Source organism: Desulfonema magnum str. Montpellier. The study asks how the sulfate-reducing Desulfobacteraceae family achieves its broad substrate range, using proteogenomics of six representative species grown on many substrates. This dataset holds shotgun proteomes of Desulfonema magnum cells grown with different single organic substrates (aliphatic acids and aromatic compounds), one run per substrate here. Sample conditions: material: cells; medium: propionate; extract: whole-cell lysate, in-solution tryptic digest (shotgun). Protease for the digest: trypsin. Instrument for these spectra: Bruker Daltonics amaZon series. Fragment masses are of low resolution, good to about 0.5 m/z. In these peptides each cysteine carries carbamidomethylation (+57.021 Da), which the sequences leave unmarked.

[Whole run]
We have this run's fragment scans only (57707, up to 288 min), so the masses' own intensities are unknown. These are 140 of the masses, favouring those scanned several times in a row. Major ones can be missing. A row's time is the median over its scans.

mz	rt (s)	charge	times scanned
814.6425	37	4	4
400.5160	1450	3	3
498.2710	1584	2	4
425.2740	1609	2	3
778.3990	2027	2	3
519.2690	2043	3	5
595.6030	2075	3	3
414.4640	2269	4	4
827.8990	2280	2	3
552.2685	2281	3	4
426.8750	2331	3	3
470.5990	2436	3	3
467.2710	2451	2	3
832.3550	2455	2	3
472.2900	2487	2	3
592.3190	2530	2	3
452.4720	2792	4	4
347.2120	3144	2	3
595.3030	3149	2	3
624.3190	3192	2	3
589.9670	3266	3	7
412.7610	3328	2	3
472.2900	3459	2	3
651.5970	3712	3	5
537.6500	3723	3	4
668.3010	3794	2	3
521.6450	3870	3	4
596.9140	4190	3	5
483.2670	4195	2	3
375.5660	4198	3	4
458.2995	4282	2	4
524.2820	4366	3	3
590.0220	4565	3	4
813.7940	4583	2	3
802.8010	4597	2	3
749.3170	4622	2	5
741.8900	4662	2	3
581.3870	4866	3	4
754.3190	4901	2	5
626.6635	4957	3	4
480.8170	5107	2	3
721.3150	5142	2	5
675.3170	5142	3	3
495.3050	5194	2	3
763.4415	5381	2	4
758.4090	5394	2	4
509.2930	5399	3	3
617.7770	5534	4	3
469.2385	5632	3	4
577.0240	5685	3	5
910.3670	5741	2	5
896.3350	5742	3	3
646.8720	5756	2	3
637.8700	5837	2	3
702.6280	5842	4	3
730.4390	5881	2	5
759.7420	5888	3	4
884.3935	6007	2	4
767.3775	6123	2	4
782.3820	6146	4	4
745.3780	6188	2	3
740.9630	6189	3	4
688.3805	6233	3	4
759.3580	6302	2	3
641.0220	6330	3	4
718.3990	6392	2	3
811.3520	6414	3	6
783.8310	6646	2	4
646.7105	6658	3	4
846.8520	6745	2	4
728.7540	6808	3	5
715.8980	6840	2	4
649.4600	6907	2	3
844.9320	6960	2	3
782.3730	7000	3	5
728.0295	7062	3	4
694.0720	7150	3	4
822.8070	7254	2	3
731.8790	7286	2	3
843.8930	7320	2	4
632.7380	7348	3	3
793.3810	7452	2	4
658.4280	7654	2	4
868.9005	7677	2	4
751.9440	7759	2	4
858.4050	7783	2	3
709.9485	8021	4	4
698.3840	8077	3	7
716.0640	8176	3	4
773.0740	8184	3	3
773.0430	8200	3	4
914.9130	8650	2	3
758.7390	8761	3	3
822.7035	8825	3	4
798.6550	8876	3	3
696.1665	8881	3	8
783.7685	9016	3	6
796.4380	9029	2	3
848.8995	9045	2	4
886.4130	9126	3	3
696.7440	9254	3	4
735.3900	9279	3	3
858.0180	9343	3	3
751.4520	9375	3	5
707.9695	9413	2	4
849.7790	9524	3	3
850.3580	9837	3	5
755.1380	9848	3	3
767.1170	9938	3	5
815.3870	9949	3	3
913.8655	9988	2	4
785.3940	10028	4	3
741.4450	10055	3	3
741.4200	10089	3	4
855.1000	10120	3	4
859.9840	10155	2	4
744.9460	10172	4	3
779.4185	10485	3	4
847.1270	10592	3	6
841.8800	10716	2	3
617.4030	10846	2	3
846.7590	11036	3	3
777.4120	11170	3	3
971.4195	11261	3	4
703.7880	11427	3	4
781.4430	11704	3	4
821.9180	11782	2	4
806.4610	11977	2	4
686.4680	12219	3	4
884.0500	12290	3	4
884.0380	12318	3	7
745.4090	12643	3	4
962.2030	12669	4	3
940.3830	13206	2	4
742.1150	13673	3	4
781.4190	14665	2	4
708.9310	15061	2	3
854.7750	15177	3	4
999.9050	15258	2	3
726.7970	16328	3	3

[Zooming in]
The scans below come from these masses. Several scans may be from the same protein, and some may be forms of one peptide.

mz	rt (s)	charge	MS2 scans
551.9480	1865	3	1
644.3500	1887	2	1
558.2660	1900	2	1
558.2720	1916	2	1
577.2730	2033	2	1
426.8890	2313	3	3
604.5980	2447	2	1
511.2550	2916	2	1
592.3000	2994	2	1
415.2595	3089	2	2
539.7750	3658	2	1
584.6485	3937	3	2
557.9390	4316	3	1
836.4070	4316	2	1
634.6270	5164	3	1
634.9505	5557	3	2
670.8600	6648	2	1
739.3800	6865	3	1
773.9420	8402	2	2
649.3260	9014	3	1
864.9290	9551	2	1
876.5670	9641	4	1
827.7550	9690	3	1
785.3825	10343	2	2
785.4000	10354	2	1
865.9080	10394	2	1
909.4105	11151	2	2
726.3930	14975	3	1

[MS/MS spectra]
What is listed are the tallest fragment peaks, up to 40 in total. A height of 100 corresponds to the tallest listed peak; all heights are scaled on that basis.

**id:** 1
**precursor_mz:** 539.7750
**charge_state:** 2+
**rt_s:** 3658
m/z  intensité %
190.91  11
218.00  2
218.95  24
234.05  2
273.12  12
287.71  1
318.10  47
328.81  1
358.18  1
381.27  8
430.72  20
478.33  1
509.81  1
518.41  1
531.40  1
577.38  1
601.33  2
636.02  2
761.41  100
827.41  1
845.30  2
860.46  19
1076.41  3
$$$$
ID: AFVPSVDESK - 99%
From: 4Fe-4S dicluster domain-containing protein (dnm_034240, A0A975BKX1)
Explained peaks:
  190.91 a2
  218.95 b2
  318.10 b3
  381.27 y7 2+
  430.72 y8 2+
  601.33 b6
  761.41 y7
  827.41 b8-H2O
  860.46 y8

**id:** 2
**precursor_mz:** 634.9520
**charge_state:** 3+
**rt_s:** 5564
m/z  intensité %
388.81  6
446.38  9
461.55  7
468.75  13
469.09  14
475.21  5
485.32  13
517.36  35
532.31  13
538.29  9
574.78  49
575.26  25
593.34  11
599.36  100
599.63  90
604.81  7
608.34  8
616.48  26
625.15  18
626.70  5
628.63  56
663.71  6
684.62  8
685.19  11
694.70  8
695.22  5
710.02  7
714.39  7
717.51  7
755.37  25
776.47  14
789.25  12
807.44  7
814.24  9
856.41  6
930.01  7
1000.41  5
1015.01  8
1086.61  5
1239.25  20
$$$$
ID: FKFDGCPN[Deamidated]CCVASIAR - 90% / FKFDGCPNCCVASIAR selected as M+1 - 5%
Deamidation and a 13C precursor both add about 1 Da.
From: Sulfite reductase, dissimilatory-type, subunit alpha (dsrA, A0A975GRQ8)
Explained peaks for the leading candidate:
  388.81 y7 2+
  446.38 y4
  469.09 y8 2+
  475.21 b8-H2O 2+
  517.36 y5
  538.29 b4
  574.78 y10 2+
  599.36 y6-NH3
  616.48 y6
  755.37 b6
  776.47 y7
  814.24 y14 2+

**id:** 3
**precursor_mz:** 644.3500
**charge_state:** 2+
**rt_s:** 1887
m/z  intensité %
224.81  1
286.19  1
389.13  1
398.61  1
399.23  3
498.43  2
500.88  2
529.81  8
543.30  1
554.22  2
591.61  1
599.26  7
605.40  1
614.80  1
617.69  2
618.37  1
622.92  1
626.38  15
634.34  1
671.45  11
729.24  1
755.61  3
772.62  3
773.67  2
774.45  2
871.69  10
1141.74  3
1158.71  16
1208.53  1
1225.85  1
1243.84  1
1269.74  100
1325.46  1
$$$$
ID: ETGEVTPGKLEK - 99%
From: alcohol dehydrogenase (had, A0A975GQ62)
Explained peaks:
  399.23 b4-H2O
  599.26 b6-H2O
  617.69 b6
  671.45 y6
  755.61 y7-NH3
  772.62 y7
  773.67 y7 iso1
  871.69 y8
  1158.71 y11

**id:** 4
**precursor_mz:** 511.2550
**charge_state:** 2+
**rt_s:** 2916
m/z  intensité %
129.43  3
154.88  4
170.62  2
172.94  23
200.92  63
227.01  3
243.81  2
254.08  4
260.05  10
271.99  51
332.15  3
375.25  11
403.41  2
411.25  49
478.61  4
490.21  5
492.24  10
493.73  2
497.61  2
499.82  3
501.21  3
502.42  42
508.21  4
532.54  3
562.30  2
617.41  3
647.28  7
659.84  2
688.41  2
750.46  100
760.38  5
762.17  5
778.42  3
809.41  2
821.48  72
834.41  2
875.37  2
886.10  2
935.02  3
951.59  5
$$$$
ID: AEAPYDDIK - 99%
From: Sulfite reductase, dissimilatory-type, subunit alpha (dsrA, A0A975GRQ8)
Explained peaks:
  172.94 a2
  200.92 b2
  254.08 b3-H2O
  260.05 y2
  271.99 b3
  375.25 y3
  411.25 y7 2+
  490.21 y4
  502.42 precursor-H2O 2+
  647.28 b6
  750.46 y6
  762.17 b7
  821.48 y7
  875.37 b8

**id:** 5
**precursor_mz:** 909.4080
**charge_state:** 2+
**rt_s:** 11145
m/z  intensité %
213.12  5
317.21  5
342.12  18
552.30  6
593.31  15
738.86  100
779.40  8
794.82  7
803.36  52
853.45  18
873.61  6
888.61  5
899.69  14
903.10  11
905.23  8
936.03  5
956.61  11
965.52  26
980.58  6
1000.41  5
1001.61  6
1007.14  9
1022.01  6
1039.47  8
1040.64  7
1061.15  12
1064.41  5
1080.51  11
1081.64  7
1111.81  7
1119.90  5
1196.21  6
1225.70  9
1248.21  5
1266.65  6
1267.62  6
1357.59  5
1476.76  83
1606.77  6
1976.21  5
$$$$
ID: VIEPIWDWWMEEGK - 99%
From: Sulfite reductase, dissimilatory-type, subunit alpha (dsrA, A0A975GRQ8)
Explained peaks:
  213.12 b2
  342.12 b3
  552.30 b5
  593.31 y5
  738.86 y11 2+
  779.40 y6
  803.36 y12 2+
  853.45 b7
  965.52 y7
  1039.47 b8
  1040.64 b8 iso1
  1080.51 y8
  1081.64 y8 iso1
  1225.70 b9
  1266.65 y9
  1476.76 y11

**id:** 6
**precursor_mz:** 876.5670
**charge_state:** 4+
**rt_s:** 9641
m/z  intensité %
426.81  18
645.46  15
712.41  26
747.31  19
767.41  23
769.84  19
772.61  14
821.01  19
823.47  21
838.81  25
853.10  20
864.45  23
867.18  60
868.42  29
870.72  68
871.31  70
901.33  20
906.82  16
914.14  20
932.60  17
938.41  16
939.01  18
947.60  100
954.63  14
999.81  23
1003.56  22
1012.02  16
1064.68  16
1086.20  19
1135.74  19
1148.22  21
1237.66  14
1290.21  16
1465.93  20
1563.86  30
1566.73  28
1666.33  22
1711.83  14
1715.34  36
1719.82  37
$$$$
ID: no peptide assigned

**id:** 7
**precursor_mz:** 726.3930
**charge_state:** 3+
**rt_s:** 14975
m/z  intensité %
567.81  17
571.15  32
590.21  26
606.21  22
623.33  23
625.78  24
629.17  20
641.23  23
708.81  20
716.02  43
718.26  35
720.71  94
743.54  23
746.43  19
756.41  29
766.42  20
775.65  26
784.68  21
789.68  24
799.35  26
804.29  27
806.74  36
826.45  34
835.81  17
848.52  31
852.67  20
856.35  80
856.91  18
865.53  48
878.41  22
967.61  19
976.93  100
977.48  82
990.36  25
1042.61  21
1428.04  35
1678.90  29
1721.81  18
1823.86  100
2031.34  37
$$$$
ID: unidentified

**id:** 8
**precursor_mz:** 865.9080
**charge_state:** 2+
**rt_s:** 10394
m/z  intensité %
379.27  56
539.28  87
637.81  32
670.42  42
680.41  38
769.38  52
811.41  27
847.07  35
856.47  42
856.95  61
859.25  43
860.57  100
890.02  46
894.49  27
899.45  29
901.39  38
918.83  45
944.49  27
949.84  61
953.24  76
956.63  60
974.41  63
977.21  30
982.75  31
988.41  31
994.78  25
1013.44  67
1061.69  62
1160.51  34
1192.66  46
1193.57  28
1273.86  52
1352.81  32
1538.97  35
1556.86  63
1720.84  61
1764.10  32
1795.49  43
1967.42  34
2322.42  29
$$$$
ID: SGSLLIFDEVMCGFR - 99%
From: Glutamate-1-semialdehyde 2,1-aminomutase (hemL, A0A975GKU8)
Explained peaks:
  379.27 y3
  539.28 y4
  670.42 y5
  769.38 y6
  856.95 precursor-H2O 2+
  944.49 b9-H2O
  1013.44 y8
  1061.69 b10
  1160.51 y9
  1192.66 b11
  1193.57 b11 iso1
  1352.81 b12
  1556.86 b14

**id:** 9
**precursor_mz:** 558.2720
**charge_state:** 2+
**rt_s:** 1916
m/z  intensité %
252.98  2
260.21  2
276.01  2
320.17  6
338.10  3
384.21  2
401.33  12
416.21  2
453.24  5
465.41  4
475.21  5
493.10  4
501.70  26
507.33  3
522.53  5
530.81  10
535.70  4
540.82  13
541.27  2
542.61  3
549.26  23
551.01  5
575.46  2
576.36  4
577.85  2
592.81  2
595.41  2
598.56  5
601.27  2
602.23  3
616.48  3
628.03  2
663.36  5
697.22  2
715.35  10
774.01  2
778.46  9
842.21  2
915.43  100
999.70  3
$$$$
ID: ISHDYVPER - 99%
From: ferredoxin:thioredoxin reductase (dnm_078570, A0A975GT59)
Explained peaks:
  320.17 b3-H2O
  338.10 b3
  384.21 y3-NH3
  401.33 y3
  453.24 b4
  501.70 y8 2+
  549.26 precursor-H2O 2+
  663.36 y5
  715.35 b6
  778.46 y6
  915.43 y7

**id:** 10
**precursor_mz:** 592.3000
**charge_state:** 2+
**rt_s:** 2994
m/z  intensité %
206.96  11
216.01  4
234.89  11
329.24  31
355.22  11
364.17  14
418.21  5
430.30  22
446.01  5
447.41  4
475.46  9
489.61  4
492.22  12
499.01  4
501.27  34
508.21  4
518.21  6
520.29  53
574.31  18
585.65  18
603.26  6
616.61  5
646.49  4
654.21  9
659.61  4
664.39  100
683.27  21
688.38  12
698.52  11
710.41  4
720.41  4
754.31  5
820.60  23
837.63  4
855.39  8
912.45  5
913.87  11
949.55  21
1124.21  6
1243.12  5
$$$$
ID: YAEGVYATGPR - 99%
From: Amino acid ABC transporter, substrate-binding protein (dnm_011280, A0A975GKZ2)
Explained peaks:
  329.24 y3
  364.17 b3
  430.30 y4
  475.46 y9 2+
  492.22 a5
  501.27 y5
  520.29 b5
  646.49 y6-H2O
  664.39 y6
  683.27 b6
  754.31 b7
  820.60 y8
  855.39 b8
  912.45 b9
  949.55 y9

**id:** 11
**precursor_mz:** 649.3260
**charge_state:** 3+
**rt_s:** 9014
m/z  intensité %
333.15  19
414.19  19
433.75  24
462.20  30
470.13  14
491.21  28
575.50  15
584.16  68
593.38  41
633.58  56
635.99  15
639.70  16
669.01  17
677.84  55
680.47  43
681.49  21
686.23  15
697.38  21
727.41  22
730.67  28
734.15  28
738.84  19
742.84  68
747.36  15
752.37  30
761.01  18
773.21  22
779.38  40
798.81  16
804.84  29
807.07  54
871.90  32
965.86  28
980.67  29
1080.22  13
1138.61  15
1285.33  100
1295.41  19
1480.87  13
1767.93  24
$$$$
Relative to scan 5, the neutral mass is about 128.15 Da heavier. Shared peaks include that scan's y5, y6 and y11 2+. Shifted by that mass: that scan's b5 to 680.47 (b6 here).
ID: KVIEPIWDWWMEEGK - 99%
From: Sulfite reductase, dissimilatory-type, subunit alpha (dsrA, A0A975GRQ8)
Explained peaks:
  333.15 y3
  433.75 b7 2+
  462.20 y4
  491.21 b8 2+
  575.50 b9-H2O 2+
  584.16 b9 2+
  593.38 y5
  633.58 y9 2+
  677.84 b10 2+
  680.47 b6
  681.49 b6 iso1
  734.15 b11-H2O 2+
  738.84 y11 2+
  742.84 b11 2+
  779.38 y6
  871.90 b13 2+

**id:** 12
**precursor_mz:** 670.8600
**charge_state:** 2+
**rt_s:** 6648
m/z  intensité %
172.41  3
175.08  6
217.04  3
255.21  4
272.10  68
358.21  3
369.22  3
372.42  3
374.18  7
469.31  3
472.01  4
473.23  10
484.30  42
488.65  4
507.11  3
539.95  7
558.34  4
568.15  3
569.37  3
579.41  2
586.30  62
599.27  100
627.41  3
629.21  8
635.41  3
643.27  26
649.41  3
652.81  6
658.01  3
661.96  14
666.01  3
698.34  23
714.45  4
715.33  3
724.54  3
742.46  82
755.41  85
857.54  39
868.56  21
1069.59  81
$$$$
ID: MIEVLGVDPDPR - 99%
From: Sulfite reductase, dissimilatory-type, subunit alpha (dsrA, A0A975GRQ8)
Explained peaks:
  175.08 y1
  217.04 a2
  255.21 y2-NH3
  272.10 y2
  374.18 b3
  473.23 b4
  484.30 y4
  558.34 a5
  586.30 b5
  599.27 y5
  643.27 b6
  661.96 precursor-H2O 2+
  698.34 y6
  714.45 a7
  724.54 b7-H2O
  742.46 b7
  755.41 y7
  857.54 b8
  868.56 y8
  1069.59 b10

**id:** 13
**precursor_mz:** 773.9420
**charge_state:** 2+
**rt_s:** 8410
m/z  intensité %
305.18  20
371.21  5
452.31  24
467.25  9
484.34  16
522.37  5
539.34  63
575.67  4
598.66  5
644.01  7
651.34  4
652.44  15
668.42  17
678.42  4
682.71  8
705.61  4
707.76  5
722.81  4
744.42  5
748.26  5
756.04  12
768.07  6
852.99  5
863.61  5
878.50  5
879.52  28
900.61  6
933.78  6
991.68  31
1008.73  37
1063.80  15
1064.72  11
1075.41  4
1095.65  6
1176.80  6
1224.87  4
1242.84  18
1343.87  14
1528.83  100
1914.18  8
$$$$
ID: GGQQIALNLLSFTGK - 99%
From: alcohol dehydrogenase (had, A0A975GQ62)
Explained peaks:
  305.18 y3
  371.21 b4
  452.31 y4
  467.25 b5-NH3
  484.34 b5
  522.37 y5-NH3
  539.34 y5
  644.01 y12-H2O 2+
  651.34 b7-NH3
  652.44 y6
  668.42 b7
  878.50 b9-NH3
  879.52 y8
  991.68 b10-NH3
  1008.73 b10
  1063.80 y10
  1064.72 y10 iso1
  1095.65 b11
  1176.80 y11
  1224.87 b12-H2O
  1242.84 b12
  1343.87 b13

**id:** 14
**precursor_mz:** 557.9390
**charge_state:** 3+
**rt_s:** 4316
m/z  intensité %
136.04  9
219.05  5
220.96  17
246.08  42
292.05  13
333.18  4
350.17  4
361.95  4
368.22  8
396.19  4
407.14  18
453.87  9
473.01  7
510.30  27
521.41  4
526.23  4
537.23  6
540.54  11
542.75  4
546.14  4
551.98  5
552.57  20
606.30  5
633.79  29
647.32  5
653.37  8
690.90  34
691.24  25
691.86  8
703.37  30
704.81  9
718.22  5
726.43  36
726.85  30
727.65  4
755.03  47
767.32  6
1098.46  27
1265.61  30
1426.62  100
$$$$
ID: YGADFVINSTDKDAR - 99%
From: alcohol dehydrogenase (had, A0A975GQ62)
Explained peaks:
  136.04 immonium Y
  220.96 b2
  246.08 y2
  292.05 b3
  407.14 b4
  453.87 y8 2+
  510.30 y9 2+
  551.98 precursor-H2O 3+
  633.79 y11 2+
  647.32 b12-H2O 2+
  653.37 b6
  690.90 y12 2+
  704.81 b13-H2O 2+
  726.43 y13 2+
  755.03 y14 2+
  1265.61 y11
  1426.62 b13

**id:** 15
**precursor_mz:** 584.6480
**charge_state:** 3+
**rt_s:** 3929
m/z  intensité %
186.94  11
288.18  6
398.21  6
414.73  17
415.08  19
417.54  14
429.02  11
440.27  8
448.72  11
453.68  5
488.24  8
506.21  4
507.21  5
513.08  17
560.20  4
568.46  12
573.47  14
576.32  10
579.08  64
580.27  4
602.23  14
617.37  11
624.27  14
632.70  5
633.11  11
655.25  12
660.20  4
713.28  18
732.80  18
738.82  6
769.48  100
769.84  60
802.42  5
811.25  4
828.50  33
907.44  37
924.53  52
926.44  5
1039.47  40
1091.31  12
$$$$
ID: TLLDRNPNPNEAEIR - 99%
From: 4-hydroxybenzoyl-CoA reductase, gamma subunit (hcrC, A0A975BW89)
Explained peaks:
  288.18 y2
  415.08 y7 2+
  417.54 y3
  453.68 b8-H2O 2+
  488.24 y4
  568.46 b10 2+ or y10-H2O 2+
  579.08 precursor-H2O 3+
  617.37 y5
  624.27 b11-H2O 2+ or b11-NH3 2+
  633.11 b11 2+
  655.25 y11 2+
  732.80 b13 2+
  769.48 y13 2+
  828.50 y7
  924.53 b8
  1039.47 y9

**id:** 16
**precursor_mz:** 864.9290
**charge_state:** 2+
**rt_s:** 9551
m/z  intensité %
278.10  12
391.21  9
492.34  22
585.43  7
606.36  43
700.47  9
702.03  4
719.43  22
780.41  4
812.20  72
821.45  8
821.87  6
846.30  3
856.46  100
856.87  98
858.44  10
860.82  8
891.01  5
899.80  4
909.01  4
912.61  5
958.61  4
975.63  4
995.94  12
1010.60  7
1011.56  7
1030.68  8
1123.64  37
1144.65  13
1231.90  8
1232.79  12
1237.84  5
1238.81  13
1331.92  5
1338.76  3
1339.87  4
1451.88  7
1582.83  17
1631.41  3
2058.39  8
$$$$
ID: AVEVVSDYFLNTLMK - 99%
From: Enoyl-CoA hydratase/isomerase (dnm_055580, A0A975GQ43)
Explained peaks:
  278.10 y2
  391.21 y3
  492.34 y4
  585.43 b6
  606.36 y5
  700.47 b7
  719.43 y6
  856.87 precursor-NH3 2+
  1010.60 b9
  1011.56 y8-H2O
  1123.64 b10
  1144.65 y9
  1237.84 b11
  1338.76 b12
  1451.88 b13
  1582.83 b14

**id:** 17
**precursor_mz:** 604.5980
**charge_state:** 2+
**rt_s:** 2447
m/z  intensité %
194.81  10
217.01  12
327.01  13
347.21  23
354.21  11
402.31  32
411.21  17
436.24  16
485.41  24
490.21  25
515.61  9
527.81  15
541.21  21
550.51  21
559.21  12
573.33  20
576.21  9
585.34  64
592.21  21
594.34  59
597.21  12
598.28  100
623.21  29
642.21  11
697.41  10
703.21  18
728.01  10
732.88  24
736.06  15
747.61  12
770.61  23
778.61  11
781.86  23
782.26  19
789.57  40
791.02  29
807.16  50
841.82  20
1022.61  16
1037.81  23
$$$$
ID: no peptide assigned

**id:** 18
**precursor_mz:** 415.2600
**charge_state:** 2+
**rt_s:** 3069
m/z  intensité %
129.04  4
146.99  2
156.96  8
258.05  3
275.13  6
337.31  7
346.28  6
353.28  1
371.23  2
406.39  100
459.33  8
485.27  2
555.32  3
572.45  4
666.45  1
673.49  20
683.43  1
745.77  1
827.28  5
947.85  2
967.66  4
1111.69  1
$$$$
ID: GVTILAGAK - 99%
From: Sulfite reductase, dissimilatory-type, subunit alpha (dsrA, A0A975GRQ8)
Explained peaks:
  146.99 y1
  156.96 b2
  275.13 y3
  337.31 y7 2+
  346.28 y4
  353.28 b4-H2O
  371.23 b4
  406.39 precursor-H2O 2+
  459.33 y5
  572.45 y6
  673.49 y7
  683.43 b8

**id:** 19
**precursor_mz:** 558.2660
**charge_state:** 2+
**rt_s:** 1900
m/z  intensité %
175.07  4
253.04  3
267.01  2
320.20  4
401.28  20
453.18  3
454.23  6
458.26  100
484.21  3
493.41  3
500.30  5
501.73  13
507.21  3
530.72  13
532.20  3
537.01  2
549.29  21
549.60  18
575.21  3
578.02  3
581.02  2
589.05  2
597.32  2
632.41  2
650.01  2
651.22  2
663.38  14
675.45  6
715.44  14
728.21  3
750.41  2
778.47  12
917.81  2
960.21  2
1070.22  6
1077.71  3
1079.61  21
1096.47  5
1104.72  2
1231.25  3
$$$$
The same precursor as scan 9 and at about the same time. The peaks in common include scan 9's b4, b6, y3, y5, y6 and y8 2+.
ID: ISHDYVPER - 99%
From: ferredoxin:thioredoxin reductase (dnm_078570, A0A975GT59)
Explained peaks:
  175.07 y1
  320.20 b3-H2O
  401.28 y3
  453.18 b4
  458.26 y7 2+
  500.30 y4
  501.73 y8 2+
  549.29 precursor-H2O 2+
  663.38 y5
  715.44 b6
  778.47 y6

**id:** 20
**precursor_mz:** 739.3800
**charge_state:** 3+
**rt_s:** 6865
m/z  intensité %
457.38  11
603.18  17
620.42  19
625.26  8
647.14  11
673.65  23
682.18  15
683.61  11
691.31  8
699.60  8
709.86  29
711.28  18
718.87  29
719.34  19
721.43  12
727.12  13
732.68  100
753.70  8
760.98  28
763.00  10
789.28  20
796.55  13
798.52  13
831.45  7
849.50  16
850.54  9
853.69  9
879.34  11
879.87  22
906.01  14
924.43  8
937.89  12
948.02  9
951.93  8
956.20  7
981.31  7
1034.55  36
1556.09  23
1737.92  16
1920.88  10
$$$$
ID: IVNIASVVGASGNPGQANYVASK - 90%
From: 3-oxoacyl-[acyl-carrier-protein] reductase (fabG, A0A975GUB5)
Explained peaks:
  603.18 y12 2+
  647.14 y13 2+
  673.65 y14-H2O 2+
  682.18 y14 2+
  711.28 y15 2+
  732.68 b16 2+
  796.55 b8
  853.69 y18 2+ or b9
  924.43 b10
  1034.55 y10

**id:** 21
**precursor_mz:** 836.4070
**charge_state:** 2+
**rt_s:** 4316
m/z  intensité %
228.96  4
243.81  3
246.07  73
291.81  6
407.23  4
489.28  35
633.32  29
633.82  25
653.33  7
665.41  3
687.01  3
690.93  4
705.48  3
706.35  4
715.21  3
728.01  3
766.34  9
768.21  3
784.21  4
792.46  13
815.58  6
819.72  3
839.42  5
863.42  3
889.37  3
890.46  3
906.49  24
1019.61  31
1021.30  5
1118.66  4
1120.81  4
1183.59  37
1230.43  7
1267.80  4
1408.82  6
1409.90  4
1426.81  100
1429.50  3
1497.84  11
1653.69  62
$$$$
The same neutral mass as scan 14, in a different charge state and at about the same time. Shared peaks include scan 14's b4, b6, b13, y2, y11 2+ and y12 2+.
ID: YGADFVINSTDKDAR - 99%
From: alcohol dehydrogenase (had, A0A975GQ62)
Explained peaks:
  246.07 y2
  407.23 b4
  489.28 y4
  633.32 y11 2+
  653.33 b6
  690.93 y12 2+
  705.48 y6
  766.34 b7
  792.46 y7
  863.42 b8-NH3
  889.37 y8-NH3
  906.49 y8
  1019.61 y9
  1118.66 y10
  1183.59 b11
  1408.82 b13-H2O
  1409.90 b13-H2O iso1
  1426.81 b13
  1497.84 b14

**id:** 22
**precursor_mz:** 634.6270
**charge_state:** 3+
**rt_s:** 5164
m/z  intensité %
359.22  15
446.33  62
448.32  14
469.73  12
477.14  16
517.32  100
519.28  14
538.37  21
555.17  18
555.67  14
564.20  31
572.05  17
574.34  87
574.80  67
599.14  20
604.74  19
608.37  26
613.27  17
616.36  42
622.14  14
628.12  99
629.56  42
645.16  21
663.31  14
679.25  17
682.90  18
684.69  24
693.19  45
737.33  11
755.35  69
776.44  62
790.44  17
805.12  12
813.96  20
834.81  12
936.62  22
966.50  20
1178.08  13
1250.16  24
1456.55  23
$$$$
Relative to scan 2, the neutral mass is about 0.98 Da lighter. Recurring here: that scan's b4, b6, y4, y5, y6, y7, y10 2+ and y14 2+.
ID: FKFDGCPNCCVASIAR - 99%
From: Sulfite reductase, dissimilatory-type, subunit alpha (dsrA, A0A975GRQ8)
Explained peaks:
  359.22 y3
  446.33 y4
  517.32 y5
  538.37 b4
  564.20 b9 2+
  574.34 y10 2+
  616.36 y6
  682.90 y12 2+
  693.19 b11 2+
  737.33 b6-H2O
  755.35 b6
  776.44 y7
  813.96 y14 2+
  966.50 b8
  1456.55 b12

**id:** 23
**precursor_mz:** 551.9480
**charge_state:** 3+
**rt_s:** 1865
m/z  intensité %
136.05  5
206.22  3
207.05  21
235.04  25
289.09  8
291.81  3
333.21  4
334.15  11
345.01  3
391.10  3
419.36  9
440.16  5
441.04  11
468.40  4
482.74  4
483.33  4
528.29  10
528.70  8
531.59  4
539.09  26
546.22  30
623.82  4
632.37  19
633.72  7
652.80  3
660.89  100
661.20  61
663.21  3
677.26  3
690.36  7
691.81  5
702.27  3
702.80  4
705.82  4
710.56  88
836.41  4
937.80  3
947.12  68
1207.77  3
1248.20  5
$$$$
ID: AYVGGELKPNGGAHAGR - 90%
From: Sulfite reductase, dissimilatory-type, subunit alpha (dsrA, A0A975GRQ8)
Explained peaks:
  136.05 immonium Y
  207.05 a2
  235.04 b2
  334.15 b3
  391.10 b4
  440.16 y4
  441.04 y14 3+
  482.74 y10 2+
  528.29 y16 3+
  539.09 y11 2+
  546.22 precursor-H2O 3+
  632.37 y13 2+
  660.89 y14 2+
  690.36 b7
  702.80 b15-H2O 2+
  710.56 y15 2+
  836.41 y9

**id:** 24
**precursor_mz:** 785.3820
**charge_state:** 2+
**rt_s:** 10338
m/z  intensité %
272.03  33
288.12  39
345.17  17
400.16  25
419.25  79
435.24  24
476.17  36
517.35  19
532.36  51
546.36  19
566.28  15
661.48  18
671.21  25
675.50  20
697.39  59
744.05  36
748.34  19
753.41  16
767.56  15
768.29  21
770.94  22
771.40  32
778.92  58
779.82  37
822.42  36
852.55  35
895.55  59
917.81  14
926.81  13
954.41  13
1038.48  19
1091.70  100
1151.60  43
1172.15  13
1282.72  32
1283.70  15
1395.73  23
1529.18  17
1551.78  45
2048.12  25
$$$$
ID: VADFLEFSELMIR - 99%
From: succinate dehydrogenase (sdhA1, A0A975GNA3)
Explained peaks:
  288.12 y2
  419.25 y3
  532.36 y4
  546.36 b5
  661.48 y5
  675.50 b6
  748.34 y6
  822.42 b7
  895.55 y7
  1038.48 b9
  1151.60 b10
  1282.72 b11
  1283.70 b11 iso1
  1395.73 b12

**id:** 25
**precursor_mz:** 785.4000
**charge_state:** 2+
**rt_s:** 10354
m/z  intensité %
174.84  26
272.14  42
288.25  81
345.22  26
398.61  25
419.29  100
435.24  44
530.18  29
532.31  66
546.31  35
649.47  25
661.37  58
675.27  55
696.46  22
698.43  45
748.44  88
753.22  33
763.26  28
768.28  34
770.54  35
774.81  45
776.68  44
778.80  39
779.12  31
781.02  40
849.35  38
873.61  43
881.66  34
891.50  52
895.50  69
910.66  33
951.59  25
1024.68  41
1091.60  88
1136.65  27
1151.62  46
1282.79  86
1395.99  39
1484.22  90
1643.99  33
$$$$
The same precursor as scan 24 and at about the same time. Shared peaks include scan 24's b6, b10, y2, y3, y4, y5, y6 and y7.
ID: VADFLEFSELMIR - 99%
From: succinate dehydrogenase (sdhA1, A0A975GNA3)
Explained peaks:
  288.25 y2
  419.29 y3
  532.31 y4
  546.31 b5
  661.37 y5
  675.27 b6
  748.44 y6
  776.68 precursor-H2O 2+
  891.50 b8-H2O
  895.50 y7
  1024.68 y8
  1151.62 b10

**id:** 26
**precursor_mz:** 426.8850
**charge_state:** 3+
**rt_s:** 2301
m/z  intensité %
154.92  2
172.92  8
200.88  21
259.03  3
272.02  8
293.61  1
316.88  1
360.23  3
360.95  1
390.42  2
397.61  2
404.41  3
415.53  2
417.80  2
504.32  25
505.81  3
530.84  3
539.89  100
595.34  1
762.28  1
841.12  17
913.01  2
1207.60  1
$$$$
Compared with scan 4, the neutral mass is about 257.14 Da heavier. Shared peaks include that scan's b2, b3 and b7. Moved by the same mass, divided by the ion's charge: scan 4's y7 2+ to 539.89 (y9 2+ here).
ID: AEAPYDDIKEK - 99%
From: Sulfite reductase, dissimilatory-type, subunit alpha (dsrA, A0A975GRQ8)
Explained peaks:
  172.92 a2
  200.88 b2
  272.02 b3
  360.23 y9 3+
  404.41 y3
  504.32 y8 2+
  530.84 y9-H2O 2+
  539.89 y9 2+
  762.28 b7
  1207.60 y10

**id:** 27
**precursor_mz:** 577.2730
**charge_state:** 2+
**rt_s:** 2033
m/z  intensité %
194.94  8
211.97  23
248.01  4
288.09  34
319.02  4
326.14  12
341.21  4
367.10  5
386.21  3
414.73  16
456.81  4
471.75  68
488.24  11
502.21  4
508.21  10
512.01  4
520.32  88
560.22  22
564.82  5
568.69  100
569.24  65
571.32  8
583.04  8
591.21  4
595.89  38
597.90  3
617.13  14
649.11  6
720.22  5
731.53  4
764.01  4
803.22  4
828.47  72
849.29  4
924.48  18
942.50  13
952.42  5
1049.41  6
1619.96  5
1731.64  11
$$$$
Relative to scan 15, the neutral mass is about 598.39 Da lighter. Shared peaks include that scan's y2, y4, y5, y7 and y7 2+. Shifted by that mass: scan 15's b8 to 326.14 (b3 here).
ID: NPNPNEAEIR - 99%
From: 4-hydroxybenzoyl-CoA reductase, gamma subunit (hcrC, A0A975BW89)
Explained peaks:
  194.94 b2-NH3
  211.97 b2
  288.09 y2
  326.14 b3
  414.73 y7 2+
  471.75 y8 2+
  488.24 y4
  520.32 y9 2+
  569.24 precursor-NH3 2+
  617.13 y5
  649.11 b6-NH3
  720.22 b7-NH3
  731.53 y6
  828.47 y7
  849.29 b8-NH3
  924.48 y8-H2O
  942.50 y8

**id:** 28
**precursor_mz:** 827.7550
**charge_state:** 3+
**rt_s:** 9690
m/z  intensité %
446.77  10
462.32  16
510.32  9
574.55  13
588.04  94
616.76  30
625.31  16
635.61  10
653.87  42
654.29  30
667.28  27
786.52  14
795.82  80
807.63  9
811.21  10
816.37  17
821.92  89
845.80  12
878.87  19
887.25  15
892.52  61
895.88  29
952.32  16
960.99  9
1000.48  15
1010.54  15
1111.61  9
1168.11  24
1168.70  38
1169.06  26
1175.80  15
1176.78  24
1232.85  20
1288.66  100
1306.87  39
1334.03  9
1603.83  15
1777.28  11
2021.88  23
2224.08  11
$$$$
ID: HETPLLSQLETGPWPSFVSDIK - 99%
From: Sulfite reductase, dissimilatory-type, subunit alpha (dsrA, A0A975GRQ8)
Explained peaks:
  446.77 y8 2+
  462.32 y4
  510.32 b9 2+
  616.76 b11-H2O 2+ or y11 2+
  625.31 b11 2+
  653.87 b12 2+
  667.28 y12 2+
  786.52 b14-H2O 2+
  795.82 b14 2+ or y7
  821.92 precursor-H2O 3+
  878.87 b16-H2O 2+
  892.52 y8
  895.88 y16 2+
  952.32 b17-H2O 2+
  960.99 b17 2+
  1000.48 y18-H2O 2+
  1010.54 b18 2+
  1111.61 b20 2+
  1168.11 b21 2+
  1175.80 y10
  1232.85 y11
  1306.87 b12
  1334.03 y12

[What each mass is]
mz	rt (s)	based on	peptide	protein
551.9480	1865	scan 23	AYVGGELKPNGGAHAGR	dsrA
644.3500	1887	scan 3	ETGEVTPGKLEK	had
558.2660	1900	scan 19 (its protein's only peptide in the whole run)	ISHDYVPER	ferredoxin:thioredoxin reductase (A0A975GT59) (rests on one peptide)
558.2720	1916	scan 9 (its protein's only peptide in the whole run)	ISHDYVPER	ferredoxin:thioredoxin reductase (A0A975GT59) (rests on one peptide)
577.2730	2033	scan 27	NPNPNEAEIR	hcrC
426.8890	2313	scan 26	AEAPYDDIKEK	dsrA
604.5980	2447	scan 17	unknown	-
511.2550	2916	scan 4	AEAPYDDIK	dsrA
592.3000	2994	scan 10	YAEGVYATGPR	Amino acid ABC transporter, substrate-binding protein (A0A975GKZ2)
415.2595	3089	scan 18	GVTILAGAK	dsrA
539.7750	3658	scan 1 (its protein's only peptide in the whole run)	AFVPSVDESK	4Fe-4S dicluster domain-containing protein (A0A975BKX1) (rests on one peptide)
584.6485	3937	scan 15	TLLDRNPNPNEAEIR	hcrC
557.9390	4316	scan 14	YGADFVINSTDKDAR	had
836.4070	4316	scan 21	YGADFVINSTDKDAR	had
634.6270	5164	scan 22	FKFDGCPNCCVASIAR	dsrA
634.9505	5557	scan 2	FKFDGCPN[Deamidated]CCVASIAR	dsrA
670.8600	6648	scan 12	MIEVLGVDPDPR	dsrA
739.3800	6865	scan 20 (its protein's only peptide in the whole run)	IVNIASVVGASGNPGQANYVASK	fabG (rests on one peptide)
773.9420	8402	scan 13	GGQQIALNLLSFTGK	had
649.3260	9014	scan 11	KVIEPIWDWWMEEGK	dsrA
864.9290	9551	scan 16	AVEVVSDYFLNTLMK	Enoyl-CoA hydratase/isomerase (A0A975GQ43)
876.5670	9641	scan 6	unknown	-
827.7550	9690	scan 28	HETPLLSQLETGPWPSFVSDIK	dsrA
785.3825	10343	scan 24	VADFLEFSELMIR	sdhA1
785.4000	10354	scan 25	VADFLEFSELMIR	sdhA1
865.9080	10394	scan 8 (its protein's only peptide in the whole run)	SGSLLIFDEVMCGFR	hemL (rests on one peptide)
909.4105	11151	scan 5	VIEPIWDWWMEEGK	dsrA
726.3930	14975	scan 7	unknown	-

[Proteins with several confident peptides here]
- Scans 2, 4, 5, 11, 12, 18, 22, 23, 26 and 28: 9 peptides of Sulfite reductase, dissimilatory-type, subunit alpha (dsrA, A0A975GRQ8). These scans cover residues 4-25, 216-231, 253-269, 324-332, 351-375 and 392-403 of its 438 residues.
- Scans 3, 13, 14 and 21: 3 peptides of alcohol dehydrogenase (had, A0A975GQ62). These scans cover residues 21-32, 225-239 and 269-283 of its 367 residues.
- Scans 15 and 27: 2 peptides of 4-hydroxybenzoyl-CoA reductase, gamma subunit (hcrC, A0A975BW89). These scans cover residues 113-127 of its 152 residues.